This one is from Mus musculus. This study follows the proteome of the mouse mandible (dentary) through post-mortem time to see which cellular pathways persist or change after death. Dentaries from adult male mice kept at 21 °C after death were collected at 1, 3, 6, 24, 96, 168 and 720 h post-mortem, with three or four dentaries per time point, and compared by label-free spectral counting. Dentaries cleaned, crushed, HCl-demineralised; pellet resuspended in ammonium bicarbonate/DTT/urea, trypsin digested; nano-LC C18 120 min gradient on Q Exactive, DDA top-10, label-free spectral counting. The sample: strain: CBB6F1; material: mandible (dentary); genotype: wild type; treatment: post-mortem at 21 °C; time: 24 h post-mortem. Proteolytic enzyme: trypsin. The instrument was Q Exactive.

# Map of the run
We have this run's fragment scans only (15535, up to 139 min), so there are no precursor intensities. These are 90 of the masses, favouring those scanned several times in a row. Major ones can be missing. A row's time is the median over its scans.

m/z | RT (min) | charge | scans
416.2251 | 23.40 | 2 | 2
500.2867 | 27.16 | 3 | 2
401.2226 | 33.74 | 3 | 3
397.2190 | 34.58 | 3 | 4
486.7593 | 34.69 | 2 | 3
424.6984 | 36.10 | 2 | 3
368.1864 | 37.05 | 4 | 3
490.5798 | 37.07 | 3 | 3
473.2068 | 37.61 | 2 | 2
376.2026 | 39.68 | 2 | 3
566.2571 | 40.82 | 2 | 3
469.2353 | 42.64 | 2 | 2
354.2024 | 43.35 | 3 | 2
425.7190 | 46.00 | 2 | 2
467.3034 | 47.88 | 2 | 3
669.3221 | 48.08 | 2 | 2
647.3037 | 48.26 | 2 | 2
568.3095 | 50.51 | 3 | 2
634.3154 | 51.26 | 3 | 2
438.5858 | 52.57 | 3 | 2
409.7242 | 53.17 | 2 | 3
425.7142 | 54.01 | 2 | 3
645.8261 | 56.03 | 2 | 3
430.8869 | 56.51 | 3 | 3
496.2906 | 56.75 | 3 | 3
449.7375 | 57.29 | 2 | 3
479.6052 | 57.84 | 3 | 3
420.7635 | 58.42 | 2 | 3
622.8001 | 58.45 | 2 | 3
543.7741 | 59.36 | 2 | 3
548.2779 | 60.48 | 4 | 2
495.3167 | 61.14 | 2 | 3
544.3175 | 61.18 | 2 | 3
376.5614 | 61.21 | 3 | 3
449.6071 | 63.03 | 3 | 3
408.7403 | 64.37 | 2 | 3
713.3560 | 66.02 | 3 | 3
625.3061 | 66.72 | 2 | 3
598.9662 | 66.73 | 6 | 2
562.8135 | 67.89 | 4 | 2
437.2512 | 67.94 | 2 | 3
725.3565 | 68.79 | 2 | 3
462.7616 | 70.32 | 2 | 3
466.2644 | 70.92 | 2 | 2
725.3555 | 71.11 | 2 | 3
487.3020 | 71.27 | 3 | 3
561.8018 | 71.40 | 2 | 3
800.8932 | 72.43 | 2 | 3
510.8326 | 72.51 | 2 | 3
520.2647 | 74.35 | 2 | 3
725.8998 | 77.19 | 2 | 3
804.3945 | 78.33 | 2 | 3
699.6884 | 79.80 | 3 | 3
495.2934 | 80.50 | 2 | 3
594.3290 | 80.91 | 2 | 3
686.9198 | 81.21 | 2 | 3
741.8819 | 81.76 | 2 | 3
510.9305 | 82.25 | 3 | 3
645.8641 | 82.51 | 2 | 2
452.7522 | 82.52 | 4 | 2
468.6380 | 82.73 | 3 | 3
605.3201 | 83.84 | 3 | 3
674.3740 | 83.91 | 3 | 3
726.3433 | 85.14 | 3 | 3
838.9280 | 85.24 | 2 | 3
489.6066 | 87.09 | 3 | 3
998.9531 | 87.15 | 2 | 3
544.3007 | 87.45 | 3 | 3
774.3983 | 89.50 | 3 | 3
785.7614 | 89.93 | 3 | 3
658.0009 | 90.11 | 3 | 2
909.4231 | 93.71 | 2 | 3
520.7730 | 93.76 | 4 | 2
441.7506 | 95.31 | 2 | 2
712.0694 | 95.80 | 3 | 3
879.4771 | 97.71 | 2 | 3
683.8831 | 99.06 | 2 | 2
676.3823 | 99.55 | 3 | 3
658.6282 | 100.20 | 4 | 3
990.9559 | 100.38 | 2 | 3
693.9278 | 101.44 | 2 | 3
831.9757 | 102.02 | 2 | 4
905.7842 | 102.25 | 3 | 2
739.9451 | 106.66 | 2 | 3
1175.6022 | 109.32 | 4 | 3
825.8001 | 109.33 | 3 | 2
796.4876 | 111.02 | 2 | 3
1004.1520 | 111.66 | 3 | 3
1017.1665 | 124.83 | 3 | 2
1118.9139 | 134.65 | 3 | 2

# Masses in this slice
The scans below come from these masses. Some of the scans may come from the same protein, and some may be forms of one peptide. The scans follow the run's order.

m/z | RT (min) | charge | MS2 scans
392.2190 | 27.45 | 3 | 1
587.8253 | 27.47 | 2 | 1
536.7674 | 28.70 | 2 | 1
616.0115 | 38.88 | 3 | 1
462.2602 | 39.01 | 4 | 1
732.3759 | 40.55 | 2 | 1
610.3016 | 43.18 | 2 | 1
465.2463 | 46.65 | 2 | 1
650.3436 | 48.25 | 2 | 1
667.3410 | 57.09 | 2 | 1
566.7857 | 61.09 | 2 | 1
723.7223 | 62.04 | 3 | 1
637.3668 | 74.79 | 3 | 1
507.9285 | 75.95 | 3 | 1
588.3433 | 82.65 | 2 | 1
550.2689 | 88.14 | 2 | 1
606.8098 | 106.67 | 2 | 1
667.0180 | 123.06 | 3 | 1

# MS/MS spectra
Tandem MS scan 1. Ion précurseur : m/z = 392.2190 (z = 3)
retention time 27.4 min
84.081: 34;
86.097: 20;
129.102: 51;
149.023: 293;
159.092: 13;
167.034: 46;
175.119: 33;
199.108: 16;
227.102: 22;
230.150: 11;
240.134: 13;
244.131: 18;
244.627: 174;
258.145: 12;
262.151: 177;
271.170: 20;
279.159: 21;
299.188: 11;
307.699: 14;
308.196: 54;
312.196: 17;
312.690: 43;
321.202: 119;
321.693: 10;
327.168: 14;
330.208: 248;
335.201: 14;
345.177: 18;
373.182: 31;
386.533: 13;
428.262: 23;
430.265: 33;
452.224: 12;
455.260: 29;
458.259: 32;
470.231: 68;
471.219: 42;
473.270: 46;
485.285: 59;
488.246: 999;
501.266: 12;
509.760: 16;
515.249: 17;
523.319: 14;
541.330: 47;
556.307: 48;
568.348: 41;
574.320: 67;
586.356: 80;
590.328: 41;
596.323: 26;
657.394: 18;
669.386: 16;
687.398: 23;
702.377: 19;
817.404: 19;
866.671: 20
Best match: TKKDTLPESR (prob. 0.99)
Source protein: Complement C3 (C3, P01027)
Peak assignments: 488.246 is y4, 262.151 is y2, 244.627 is y4++, 470.231 is y4-H2O, 574.320 is b5, 556.307 is b5-H2O, 473.270 is b4, 471.219 is y4-NH3, 84.081 is immonium K-NH3, 175.119 is y1, 458.259 is int KDTL, 373.182 is y3-H2O, 455.260 is b4-H2O, 687.398 is b6, 227.102 is int PE, 86.097 is immonium L/I, 702.377 is y6, 817.404 is y7, 345.177 is int KDT, 244.131 is int KD, 669.386 is b6-H2O, 199.108 is int PE-CO, 327.168 is int KDT-H2O, 335.201 is b6-H2O++, 230.150 is b2

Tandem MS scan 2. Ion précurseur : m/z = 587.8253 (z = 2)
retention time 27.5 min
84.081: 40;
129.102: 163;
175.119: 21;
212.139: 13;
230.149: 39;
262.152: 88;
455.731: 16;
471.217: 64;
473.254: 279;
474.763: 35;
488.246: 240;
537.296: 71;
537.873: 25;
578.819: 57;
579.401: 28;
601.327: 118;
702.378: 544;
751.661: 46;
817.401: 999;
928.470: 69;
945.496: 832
Same neutral mass as scan 1, in a different charge state and at about the same time. The peaks in common include scan 1's b2, y1, y2, y4, y6 and y7.
Best match: TKKDTLPESR (prob. 0.99)
Source protein: Complement C3 (C3, P01027)
Peak assignments: 817.401 is y7, 945.496 is y8, 702.378 is y6, 473.254 is y8++, 488.246 is y4, 601.327 is y5, 262.152 is y2, 537.296 is y9++, 928.470 is y8-NH3, 471.217 is y4-NH3, 578.819 is prec-H2O++, 84.081 is immonium K-NH3, 230.149 is b2, 175.119 is y1, 212.139 is b2-H2O

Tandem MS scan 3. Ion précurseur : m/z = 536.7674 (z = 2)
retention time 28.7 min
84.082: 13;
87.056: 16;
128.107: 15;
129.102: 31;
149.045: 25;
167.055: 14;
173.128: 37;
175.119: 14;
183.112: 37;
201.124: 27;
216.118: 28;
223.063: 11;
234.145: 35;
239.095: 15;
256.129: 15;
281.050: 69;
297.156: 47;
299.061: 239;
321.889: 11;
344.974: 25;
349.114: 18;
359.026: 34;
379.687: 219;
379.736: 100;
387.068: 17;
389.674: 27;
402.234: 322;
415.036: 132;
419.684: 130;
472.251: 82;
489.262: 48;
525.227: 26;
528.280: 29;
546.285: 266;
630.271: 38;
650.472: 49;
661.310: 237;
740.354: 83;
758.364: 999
Best match: VTNPDGSPASK (prob. 0.99)
Source protein: Complement C3 (C3, P01027)
Peak assignments: 758.364 is y8, 402.234 is y4, 546.285 is y6, 661.310 is y7, 379.687 is y8++, 740.354 is y8-H2O, 489.262 is y5, 297.156 is b3-H2O, 173.128 is a2, 183.112 is b2-H2O, 234.145 is y2, 129.102 is y1-H2O, 528.280 is y6-H2O, 201.124 is b2, 525.227 is int PDGSPA, 87.056 is immonium N, 256.129 is int SPA, 84.082 is immonium K-NH3

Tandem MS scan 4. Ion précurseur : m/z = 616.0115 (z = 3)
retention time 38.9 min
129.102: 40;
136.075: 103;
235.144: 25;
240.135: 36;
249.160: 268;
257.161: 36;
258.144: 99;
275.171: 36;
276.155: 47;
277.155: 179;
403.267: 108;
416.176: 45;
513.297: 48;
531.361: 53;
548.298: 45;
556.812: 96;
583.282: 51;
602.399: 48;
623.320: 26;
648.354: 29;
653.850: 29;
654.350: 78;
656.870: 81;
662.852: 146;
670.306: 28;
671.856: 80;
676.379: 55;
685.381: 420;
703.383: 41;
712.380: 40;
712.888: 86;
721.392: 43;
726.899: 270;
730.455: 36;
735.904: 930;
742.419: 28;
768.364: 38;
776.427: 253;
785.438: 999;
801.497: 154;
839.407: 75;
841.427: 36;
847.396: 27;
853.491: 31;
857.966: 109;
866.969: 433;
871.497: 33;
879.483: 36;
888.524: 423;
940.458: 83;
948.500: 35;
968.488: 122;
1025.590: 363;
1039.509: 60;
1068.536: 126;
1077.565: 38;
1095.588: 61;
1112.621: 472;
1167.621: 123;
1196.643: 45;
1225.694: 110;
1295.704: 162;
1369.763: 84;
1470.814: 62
Best match: IYVTGSLSHSAQAKKQK (prob. 0.99)
Source protein: Vitronectin (Vtn, P29788)
Peak assignments: 785.438 is y15++, 735.904 is y14++, 1112.621 is y10, 866.969 is y16++, 888.524 is y8, 685.381 is y13++, 1025.590 is y9, 726.899 is y14-H2O++, 249.160 is a2, 776.427 is y15-H2O++, 277.155 is b2, 1295.704 is y12-NH3, 801.497 is y7, 1225.694 is y11, 857.966 is y16-H2O++, 403.267 is y3, 136.075 is immonium Y, 258.144 is y2-NH3, 556.812 is y10++, 1369.763 is y13, 656.870 is y12++, 1470.814 is y14, 1095.588 is y10-NH3, 676.379 is y13-H2O++, 531.361 is y4, 513.297 is y9++, 602.399 is y5, 548.298 is y10-NH3++, 129.102 is y1-H2O, 275.171 is y2, 730.455 is y6, 257.161 is y2-H2O, 871.497 is y8-NH3, 648.354 is y12-NH3++

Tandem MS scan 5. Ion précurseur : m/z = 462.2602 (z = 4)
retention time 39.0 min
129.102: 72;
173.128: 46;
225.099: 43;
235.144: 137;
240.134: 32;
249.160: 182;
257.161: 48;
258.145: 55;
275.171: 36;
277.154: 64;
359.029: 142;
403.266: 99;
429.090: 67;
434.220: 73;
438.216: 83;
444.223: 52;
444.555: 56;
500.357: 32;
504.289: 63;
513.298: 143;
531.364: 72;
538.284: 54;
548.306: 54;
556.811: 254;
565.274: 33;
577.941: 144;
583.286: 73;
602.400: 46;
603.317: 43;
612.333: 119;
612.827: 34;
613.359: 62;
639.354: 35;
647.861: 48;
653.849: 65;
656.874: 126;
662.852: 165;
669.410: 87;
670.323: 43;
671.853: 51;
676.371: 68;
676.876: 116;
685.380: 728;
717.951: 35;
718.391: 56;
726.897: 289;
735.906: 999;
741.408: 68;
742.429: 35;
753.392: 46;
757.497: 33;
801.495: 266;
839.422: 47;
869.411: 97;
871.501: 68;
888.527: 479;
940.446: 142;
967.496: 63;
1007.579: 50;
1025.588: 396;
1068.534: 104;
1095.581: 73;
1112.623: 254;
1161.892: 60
Same neutral mass as scan 4, at another charge and at about the same time. Shared peaks include scan 4's y8, y9, y9++, y10, y10++, y12++, y13++ and y14++.
Best match: IYVTGSLSHSAQAKKQK (prob. 0.99)
Source protein: Vitronectin (Vtn, P29788)
Peak assignments: 735.906 is y14++, 685.380 is y13++, 888.527 is y8, 1025.588 is y9, 726.897 is y14-H2O++, 801.495 is y7, 556.811 is y10++, 1112.623 is y10, 249.160 is a2, 513.298 is y9++, 656.874 is y12++, 676.876 is y13-NH3++, 403.266 is y3, 1095.581 is y10-NH3, 531.364 is y4, 129.102 is y1-H2O, 676.371 is y13-H2O++, 871.501 is y8-NH3, 277.154 is b2, 504.289 is y9-H2O++, 613.359 is y11++, 258.145 is y2-NH3, 548.306 is y10-NH3++, 1007.579 is y9-H2O, 257.161 is y2-H2O, 647.861 is y12-H2O++, 602.400 is y5, 603.317 is b6-H2O, 225.099 is int SH, 275.171 is y2

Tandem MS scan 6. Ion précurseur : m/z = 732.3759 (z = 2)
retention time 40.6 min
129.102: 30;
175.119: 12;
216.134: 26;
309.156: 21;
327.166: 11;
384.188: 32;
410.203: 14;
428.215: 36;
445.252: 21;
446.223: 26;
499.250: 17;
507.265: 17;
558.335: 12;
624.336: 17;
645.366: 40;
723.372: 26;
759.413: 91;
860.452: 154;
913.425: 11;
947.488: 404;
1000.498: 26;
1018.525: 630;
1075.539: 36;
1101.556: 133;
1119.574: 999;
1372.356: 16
Best match: [+42.0106]-SSKTASTNSIAQAR (prob. 0.99)
Source protein: Guanine nucleotide-binding protein G(I)/G(S)/G(O) subunit gamma-12 (Gng12, Q9DAS9)
Peak assignments: 1119.574 is y11, 1018.525 is y10, 947.488 is y9, 860.452 is y8, 1101.556 is y11-H2O, 759.413 is y7, 645.366 is y6, 428.215 is b4-H2O, 723.372 is prec-H2O++, 446.223 is b4, 216.134 is int SK, 445.252 is y4, 499.250 is b5-H2O, 624.336 is y12++, 175.119 is y1, 558.335 is y5, 327.166 is b3-H2O

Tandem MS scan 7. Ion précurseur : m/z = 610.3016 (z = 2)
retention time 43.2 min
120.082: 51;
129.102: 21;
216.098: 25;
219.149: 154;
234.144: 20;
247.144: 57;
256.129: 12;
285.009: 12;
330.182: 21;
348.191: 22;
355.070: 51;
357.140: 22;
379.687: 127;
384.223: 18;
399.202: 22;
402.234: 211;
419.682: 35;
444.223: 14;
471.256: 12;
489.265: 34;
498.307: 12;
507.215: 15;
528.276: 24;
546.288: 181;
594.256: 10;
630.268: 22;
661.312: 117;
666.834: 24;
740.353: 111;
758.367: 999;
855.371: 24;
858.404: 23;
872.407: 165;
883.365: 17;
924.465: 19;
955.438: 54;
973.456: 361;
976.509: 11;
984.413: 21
Against scan 3, this peptide measures about 147.07 Da heavier. Recurring here: scan 3's y2, y4, y5, y6, y7, y8 and y8++. Shifted by that mass: that scan's b2 to 348.191 (b3 here).
Best match: FVTNPDGSPASK (prob. 0.99)
Source protein: Complement C3 (C3, P01027)
Peak assignments: 758.367 is y8, 973.456 is y10, 402.234 is y4, 546.288 is y6, 872.407 is y9, 219.149 is a2, 379.687 is y8++, 661.312 is y7, 740.353 is y8-H2O, 247.144 is b2, 955.438 is y10-H2O, 120.082 is immonium F, 489.265 is y5, 216.098 is int TN, 528.276 is y6-H2O, 357.140 is int PDGS, 348.191 is b3, 129.102 is y1-H2O, 330.182 is b3-H2O, 234.144 is y2, 384.223 is y4-H2O, 444.223 is b4-H2O, 256.129 is int SPA, 471.256 is y5-H2O

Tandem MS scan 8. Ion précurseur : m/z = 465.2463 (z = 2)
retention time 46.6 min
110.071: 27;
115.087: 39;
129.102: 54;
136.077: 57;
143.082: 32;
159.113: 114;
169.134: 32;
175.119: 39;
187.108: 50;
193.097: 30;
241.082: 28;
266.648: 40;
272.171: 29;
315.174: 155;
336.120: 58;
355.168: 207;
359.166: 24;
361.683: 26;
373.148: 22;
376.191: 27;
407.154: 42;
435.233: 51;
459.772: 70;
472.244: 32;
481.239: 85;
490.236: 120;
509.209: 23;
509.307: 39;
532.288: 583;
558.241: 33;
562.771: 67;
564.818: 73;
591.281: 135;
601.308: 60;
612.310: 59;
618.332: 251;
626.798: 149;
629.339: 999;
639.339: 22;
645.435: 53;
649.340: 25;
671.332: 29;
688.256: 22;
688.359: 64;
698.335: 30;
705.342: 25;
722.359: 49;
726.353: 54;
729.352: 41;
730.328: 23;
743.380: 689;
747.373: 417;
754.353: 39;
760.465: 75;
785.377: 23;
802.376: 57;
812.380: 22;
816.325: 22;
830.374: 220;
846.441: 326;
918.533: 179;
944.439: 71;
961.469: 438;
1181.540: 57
Best match: SVNPPYPR (prob. 0.99)
Source protein: Vitronectin (Vtn, P29788)
Peak assignments: 629.339 is y5, 743.380 is y6, 532.288 is y4, 315.174 is y5++, 159.113 is a2, 612.310 is y5-NH3, 136.077 is immonium Y, 726.353 is y6-NH3, 435.233 is y3, 187.108 is b2, 266.648 is y4++, 175.119 is y1, 272.171 is y2

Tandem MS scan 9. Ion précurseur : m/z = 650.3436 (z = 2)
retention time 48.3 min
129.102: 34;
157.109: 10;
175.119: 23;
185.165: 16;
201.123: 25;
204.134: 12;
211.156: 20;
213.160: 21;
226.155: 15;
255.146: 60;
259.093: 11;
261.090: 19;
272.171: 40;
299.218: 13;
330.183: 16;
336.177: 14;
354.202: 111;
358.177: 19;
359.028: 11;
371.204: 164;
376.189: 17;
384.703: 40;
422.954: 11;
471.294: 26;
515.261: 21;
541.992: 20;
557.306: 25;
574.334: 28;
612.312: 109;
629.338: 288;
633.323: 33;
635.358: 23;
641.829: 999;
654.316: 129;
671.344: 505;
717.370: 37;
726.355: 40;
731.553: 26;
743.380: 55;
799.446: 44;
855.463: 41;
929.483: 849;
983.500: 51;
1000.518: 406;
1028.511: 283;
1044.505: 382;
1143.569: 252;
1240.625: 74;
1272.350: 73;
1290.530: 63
Relative to scan 8, this peptide measures about 370.19 Da heavier. Shared peaks include that scan's y1, y2, y5 and y6. Shifted by that mass: that scan's b2 to 557.306 (b5 here).
Best match: RVDSVNPPYPR (prob. 0.99)
Source protein: Vitronectin (Vtn, P29788)
Peak assignments: 641.829 is prec-NH3++, 929.483 is y8, 671.344 is b6, 1000.518 is a9, 1044.505 is y9, 629.338 is y5, 1028.511 is b9, 1143.569 is y10, 371.204 is b3, 654.316 is b6-NH3, 612.312 is y5-NH3, 255.146 is y2-NH3, 743.380 is y6, 272.171 is y2, 384.703 is b7++, 726.355 is y6-NH3, 557.306 is b5, 175.119 is y1, 515.261 is y4-NH3, 358.177 is int PPY, 376.189 is b7-NH3++, 336.177 is b6++, 157.109 is y1-H2O

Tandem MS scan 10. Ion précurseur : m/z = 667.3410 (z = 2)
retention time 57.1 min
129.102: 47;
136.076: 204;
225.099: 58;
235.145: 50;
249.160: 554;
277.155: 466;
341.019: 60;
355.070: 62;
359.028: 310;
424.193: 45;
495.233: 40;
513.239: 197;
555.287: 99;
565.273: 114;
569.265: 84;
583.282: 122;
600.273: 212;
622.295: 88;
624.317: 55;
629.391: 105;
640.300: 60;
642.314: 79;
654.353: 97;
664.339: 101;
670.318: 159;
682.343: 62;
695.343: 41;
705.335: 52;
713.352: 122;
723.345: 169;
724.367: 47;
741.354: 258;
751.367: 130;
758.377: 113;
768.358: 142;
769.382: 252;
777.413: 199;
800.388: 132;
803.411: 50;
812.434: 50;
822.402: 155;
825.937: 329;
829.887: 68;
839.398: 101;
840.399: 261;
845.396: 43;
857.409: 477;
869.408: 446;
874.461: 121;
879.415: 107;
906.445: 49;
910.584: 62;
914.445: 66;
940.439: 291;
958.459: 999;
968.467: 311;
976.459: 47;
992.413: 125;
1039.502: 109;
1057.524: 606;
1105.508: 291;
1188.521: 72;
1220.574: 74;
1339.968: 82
Against scan 5, the neutral mass is about 512.34 Da lighter. The peaks in common include that scan's b2. Shifted by that mass: that scan's y9 to 513.239 (y5 here), y10 to 600.273 (y6 here).
Best match: IYVTGSLSHSAQA (prob. 0.98)
Source protein: Vitronectin (Vtn, P29788)
Peak assignments: 958.459 is y10, 1057.524 is y11, 249.160 is a2, 857.409 is y9, 277.155 is b2, 940.439 is y10-H2O, 600.273 is y6, 136.076 is immonium Y, 513.239 is y5, 800.388 is y8, 713.352 is y7, 1039.502 is y11-H2O, 839.398 is y9-H2O, 1220.574 is y12, 225.099 is int SH, 424.193 is int HSAQ, 695.343 is y7-H2O, 495.233 is y5-H2O

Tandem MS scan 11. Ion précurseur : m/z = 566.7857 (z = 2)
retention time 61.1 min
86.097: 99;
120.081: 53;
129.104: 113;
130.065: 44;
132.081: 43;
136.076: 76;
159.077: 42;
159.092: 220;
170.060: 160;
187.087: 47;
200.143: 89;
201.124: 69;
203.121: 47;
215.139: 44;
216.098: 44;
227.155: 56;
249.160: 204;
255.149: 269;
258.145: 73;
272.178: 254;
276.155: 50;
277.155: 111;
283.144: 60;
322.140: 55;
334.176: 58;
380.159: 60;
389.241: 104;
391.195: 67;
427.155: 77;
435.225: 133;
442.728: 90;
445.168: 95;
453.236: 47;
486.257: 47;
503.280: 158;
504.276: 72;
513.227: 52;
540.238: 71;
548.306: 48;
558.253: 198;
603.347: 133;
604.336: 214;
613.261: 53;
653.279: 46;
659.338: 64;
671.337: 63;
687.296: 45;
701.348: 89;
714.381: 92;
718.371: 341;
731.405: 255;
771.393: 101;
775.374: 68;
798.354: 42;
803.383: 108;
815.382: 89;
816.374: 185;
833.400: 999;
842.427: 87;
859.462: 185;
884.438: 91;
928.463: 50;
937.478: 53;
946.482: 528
Best match: WLLENTDNK (prob. 0.55)
Source protein: Obg-like ATPase 1 (Ola1, B1AYJ9), if the peptide is right
Peak assignments: 833.400 is y7, 946.482 is y8, 272.178 is a2, 159.092 is immonium W, 816.374 is y7-NH3, 129.104 is y1-H2O, 86.097 is immonium L/I, 445.168 is int NTDN, 815.382 is y7-H2O, 928.463 is y8-H2O

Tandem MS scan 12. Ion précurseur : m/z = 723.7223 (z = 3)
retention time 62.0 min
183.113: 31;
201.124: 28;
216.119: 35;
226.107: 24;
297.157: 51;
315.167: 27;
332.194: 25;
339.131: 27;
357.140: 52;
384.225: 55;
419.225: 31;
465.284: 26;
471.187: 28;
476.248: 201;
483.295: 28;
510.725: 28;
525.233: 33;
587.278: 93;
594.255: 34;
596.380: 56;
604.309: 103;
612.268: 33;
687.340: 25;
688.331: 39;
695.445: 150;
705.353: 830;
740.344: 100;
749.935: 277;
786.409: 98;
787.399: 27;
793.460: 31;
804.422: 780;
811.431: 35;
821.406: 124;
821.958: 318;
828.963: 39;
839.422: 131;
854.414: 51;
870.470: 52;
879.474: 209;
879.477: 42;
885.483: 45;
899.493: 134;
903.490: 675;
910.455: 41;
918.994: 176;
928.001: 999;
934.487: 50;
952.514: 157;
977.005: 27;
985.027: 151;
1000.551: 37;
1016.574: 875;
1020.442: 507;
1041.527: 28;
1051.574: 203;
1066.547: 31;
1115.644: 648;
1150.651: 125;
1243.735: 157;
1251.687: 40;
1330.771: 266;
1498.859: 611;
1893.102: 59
Against scan 3, the neutral mass is about 1096.62 Da heavier. The peaks in common include scan 3's b2. Moved by the same mass, divided by the ion's charge: scan 3's y2 to 1330.771 (y13 here), y4 to 1498.859 (y15 here), y8++ to 928.001 (y19++ here).
Best match: VTNPDGSPASKVLVVTQGSNAK (prob. 0.99)
Source protein: Complement C3 (C3, P01027)
Peak assignments: 928.001 is y19++, 1016.574 is y10, 705.353 is y7, 804.422 is y8, 903.490 is y9, 1115.644 is y11, 1498.859 is y15, 821.958 is y17++, 749.935 is y15++, 1330.771 is y13, 879.474 is y18++, 476.248 is y5, 918.994 is y19-H2O++, 1243.735 is y12, 985.027 is y20++, 604.309 is y6, 786.409 is y8-H2O, 587.278 is y6-NH3, 596.380 is int PASKVL, 384.225 is int PASK, 870.470 is y18-H2O++, 357.140 is int PDGS, 297.157 is b3-H2O, 885.483 is y9-H2O, 688.331 is y7-NH3, 525.233 is int PDGSPA, 419.225 is y4, 183.113 is b2-H2O, 201.124 is b2, 483.295 is int PASKV, 787.399 is y8-NH3, 315.167 is b3, 332.194 is y3, 687.340 is y7-H2O

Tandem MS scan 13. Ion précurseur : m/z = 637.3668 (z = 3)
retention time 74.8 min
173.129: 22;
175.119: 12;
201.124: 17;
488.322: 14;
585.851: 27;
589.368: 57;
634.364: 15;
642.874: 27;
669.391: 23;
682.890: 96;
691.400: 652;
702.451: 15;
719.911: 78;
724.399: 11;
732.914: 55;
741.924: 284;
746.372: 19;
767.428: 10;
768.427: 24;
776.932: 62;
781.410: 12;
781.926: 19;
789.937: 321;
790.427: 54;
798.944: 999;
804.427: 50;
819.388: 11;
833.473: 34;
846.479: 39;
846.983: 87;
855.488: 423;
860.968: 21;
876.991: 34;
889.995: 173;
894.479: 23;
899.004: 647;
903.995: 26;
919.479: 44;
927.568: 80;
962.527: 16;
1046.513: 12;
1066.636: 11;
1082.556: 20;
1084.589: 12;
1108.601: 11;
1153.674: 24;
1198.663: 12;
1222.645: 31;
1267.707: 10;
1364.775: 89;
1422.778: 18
Best match: LSINTPNSRQPLTITVR (prob. 0.99)
Source protein: Complement C3 (C3, P01027)
Peak assignments: 798.944 is y14++, 691.400 is y12++, 899.004 is y16++, 855.488 is y15++, 789.937 is y14-H2O++, 741.924 is y13++, 889.995 is y16-H2O++, 682.890 is y12-NH3++, 1364.775 is y12-NH3, 846.983 is y15-NH3++, 927.568 is y8, 589.368 is y5, 732.914 is y13-H2O++, 790.427 is y14-NH3++, 846.479 is y15-H2O++, 585.851 is y10++, 642.874 is y11++, 1153.674 is y10-NH3, 768.427 is b14++, 173.129 is a2, 1422.778 is b13, 201.124 is b2, 702.451 is y6, 634.364 is y11-NH3++, 488.322 is y4, 175.119 is y1, 1066.636 is y9-NH3, 1267.707 is y11-NH3

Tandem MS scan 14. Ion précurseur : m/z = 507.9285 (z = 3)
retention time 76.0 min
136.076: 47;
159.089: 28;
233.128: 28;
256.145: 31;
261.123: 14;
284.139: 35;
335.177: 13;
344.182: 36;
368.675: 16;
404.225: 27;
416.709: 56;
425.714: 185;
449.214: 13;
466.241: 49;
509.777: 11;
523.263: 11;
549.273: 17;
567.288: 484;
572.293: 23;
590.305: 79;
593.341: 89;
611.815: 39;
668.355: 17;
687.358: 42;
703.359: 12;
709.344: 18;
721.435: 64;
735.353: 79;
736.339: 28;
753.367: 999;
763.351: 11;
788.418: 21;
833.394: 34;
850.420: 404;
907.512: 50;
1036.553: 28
Best match: DALGEEWKGYVVR (prob. 0.90)
Source protein: Small ribosomal subunit protein eS6 (Rps6, P62754)
Peak assignments: 593.341 is y5, 721.435 is y6, 907.512 is y7, 136.076 is immonium Y, 611.815 is y10++, 159.089 is immonium W, 1036.553 is y8, 668.355 is y11++, 509.777 is y8-H2O++

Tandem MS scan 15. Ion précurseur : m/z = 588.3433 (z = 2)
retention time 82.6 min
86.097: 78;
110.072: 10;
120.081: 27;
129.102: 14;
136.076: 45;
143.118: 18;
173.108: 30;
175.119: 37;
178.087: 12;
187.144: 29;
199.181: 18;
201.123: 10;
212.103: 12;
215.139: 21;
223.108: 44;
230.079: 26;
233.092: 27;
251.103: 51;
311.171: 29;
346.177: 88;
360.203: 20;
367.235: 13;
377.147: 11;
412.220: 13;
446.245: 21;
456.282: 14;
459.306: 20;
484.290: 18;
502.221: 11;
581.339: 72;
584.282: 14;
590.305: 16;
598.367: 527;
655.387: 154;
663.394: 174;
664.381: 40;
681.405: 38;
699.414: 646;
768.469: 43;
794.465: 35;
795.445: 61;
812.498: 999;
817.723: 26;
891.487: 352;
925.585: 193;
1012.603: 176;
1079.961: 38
Best match: YSIITPNVLR (prob. 0.99)
Source protein: Complement C3 (C3, P01027)
Peak assignments: 812.498 is y7, 699.414 is y6, 598.367 is y5, 925.585 is y8, 346.177 is b3-H2O, 86.097 is immonium L/I, 581.339 is y5-NH3, 251.103 is b2, 136.076 is immonium Y, 223.108 is a2, 681.405 is y6-H2O, 175.119 is y1, 311.171 is int PNV, 187.144 is int IT-CO, 233.092 is b2-H2O, 215.139 is int IT, 484.290 is y4-NH3, 412.220 is int TPNV, 212.103 is int PN, 201.123 is int SI

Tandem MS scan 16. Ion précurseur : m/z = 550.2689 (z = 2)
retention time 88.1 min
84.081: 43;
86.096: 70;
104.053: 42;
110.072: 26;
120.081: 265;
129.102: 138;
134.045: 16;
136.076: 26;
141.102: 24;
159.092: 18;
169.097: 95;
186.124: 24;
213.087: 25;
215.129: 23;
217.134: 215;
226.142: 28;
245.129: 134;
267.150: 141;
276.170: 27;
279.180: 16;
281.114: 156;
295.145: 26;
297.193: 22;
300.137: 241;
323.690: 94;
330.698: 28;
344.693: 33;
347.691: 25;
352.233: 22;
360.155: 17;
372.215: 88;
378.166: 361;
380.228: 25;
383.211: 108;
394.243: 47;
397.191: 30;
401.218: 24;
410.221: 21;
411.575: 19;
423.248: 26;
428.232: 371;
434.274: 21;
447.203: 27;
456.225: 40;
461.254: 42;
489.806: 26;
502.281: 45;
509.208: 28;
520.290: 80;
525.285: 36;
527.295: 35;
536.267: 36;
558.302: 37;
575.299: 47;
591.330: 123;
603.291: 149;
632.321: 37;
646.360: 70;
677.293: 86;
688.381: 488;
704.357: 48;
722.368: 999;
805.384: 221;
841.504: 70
Best match: FFKPAMPFD (prob. 0.99)
Source protein: Complement C3 (C3, P01027)
Peak assignments: 722.368 is b6, 428.232 is int KPAM, 378.166 is y3, 120.081 is immonium F, 300.137 is int PAM, 805.384 is y7, 217.134 is int PF-CO, 281.114 is y2, 267.150 is a2, 245.129 is int PF, 591.330 is b5, 169.097 is int PA, 677.293 is y6, 520.290 is b4, 704.357 is b6-H2O, 502.281 is b4-H2O, 84.081 is immonium K-NH3, 104.053 is immonium M, 397.191 is int PAMP, 509.208 is y4, 447.203 is int AMPF, 276.170 is int FK, 295.145 is b2, 141.102 is int PA-CO, 297.193 is int KPA, 410.221 is b7++, 360.155 is y3-H2O, 134.045 is y1

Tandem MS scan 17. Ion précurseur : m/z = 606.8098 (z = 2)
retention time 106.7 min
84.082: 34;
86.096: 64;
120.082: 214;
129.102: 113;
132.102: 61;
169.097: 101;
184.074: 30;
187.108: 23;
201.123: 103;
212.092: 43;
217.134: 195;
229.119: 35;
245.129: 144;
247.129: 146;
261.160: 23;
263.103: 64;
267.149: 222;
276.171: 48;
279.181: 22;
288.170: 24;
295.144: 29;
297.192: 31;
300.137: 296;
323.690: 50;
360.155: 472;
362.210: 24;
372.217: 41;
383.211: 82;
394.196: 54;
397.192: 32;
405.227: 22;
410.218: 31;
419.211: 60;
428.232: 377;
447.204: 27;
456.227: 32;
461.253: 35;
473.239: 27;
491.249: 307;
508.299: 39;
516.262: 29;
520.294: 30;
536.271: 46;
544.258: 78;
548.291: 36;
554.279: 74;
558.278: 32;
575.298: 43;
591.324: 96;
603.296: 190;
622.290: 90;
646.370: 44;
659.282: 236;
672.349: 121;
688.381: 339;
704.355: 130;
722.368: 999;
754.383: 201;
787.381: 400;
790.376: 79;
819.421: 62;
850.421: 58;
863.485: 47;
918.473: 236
Against scan 16, this peptide measures about 113.08 Da heavier. Recurring here: scan 16's b2, b4, b5, b6 and b7++. Moved by the same mass: that scan's y1 to 247.129 (y2 here), y2 to 394.196 (y3 here), y3 to 491.249 (y4 here), y4 to 622.290 (y5 here), y6 to 790.376 (y7 here).
Best match: FFKPAMPFDL (prob. 0.99)
Source protein: Complement C3 (C3, P01027)
Peak assignments: 722.368 is b6, 360.155 is int PFD, 428.232 is int KPAM, 491.249 is y4, 300.137 is int PAM, 918.473 is y8, 659.282 is int PAMPFD, 267.149 is a2, 120.082 is immonium F, 247.129 is y2, 704.355 is b6-H2O, 591.324 is b5, 622.290 is y5, 790.376 is y7, 544.258 is int PAMPF, 86.096 is immonium L/I, 819.421 is b7, 132.102 is y1, 394.196 is y3, 229.119 is y2-H2O, 84.082 is immonium K-NH3, 397.192 is int PAMP, 410.218 is b7++, 297.192 is int KPA, 520.294 is b4, 295.144 is b2, 447.204 is int AMPF, 473.239 is y4-H2O, 405.227 is b3-H2O

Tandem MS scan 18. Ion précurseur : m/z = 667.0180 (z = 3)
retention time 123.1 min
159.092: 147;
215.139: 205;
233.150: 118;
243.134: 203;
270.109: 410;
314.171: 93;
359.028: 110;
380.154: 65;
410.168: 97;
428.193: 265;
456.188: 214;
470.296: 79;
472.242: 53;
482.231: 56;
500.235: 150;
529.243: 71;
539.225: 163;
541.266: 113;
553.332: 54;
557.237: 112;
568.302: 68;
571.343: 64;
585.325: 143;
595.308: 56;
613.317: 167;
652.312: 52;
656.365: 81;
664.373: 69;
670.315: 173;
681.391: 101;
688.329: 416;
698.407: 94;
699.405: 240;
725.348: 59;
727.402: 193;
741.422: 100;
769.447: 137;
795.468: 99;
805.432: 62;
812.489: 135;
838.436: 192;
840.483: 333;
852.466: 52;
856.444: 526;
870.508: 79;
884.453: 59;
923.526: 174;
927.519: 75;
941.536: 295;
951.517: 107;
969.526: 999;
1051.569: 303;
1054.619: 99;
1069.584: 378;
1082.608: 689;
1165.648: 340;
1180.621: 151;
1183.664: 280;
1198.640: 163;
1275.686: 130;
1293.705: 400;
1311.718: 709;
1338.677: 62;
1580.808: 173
Best match: not identified

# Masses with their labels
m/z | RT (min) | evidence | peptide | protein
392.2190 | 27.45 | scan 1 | TKKDTLPESR | C3
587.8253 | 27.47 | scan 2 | TKKDTLPESR | C3
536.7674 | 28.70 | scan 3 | VTNPDGSPASK | C3
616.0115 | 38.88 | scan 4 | IYVTGSLSHSAQAKKQK | Vtn
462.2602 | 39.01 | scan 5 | IYVTGSLSHSAQAKKQK | Vtn
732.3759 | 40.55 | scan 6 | [+42.0106]-SSKTASTNSIAQAR | Gng12
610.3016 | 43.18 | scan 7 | FVTNPDGSPASK | C3
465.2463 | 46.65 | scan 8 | SVNPPYPR | Vtn
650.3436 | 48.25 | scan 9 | RVDSVNPPYPR | Vtn
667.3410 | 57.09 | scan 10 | IYVTGSLSHSAQA | Vtn
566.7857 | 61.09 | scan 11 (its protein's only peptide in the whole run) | WLLENTDNK (uncertain) | Ola1, if the peptide is right (rests on one peptide)
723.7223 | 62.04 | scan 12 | VTNPDGSPASKVLVVTQGSNAK | C3
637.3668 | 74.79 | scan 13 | LSINTPNSRQPLTITVR | C3
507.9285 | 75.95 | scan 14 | DALGEEWKGYVVR | Rps6
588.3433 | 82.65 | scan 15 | YSIITPNVLR | C3
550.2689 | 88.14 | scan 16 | FFKPAMPFD | C3
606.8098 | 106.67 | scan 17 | FFKPAMPFDL | C3
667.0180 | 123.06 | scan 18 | not assigned | -

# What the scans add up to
- Scans 1, 2, 3, 7, 12, 13, 15, 16 and 17: 8 peptides of Complement C3 (C3, P01027). These scans cover residues 28-37, 364-373, 376-398 and 409-435 of its 1663 residues.
- Scans 4, 5, 8, 9 and 10: 4 peptides of Vitronectin (Vtn, P29788). These scans cover residues 353-369 and 454-464 of its 478 residues.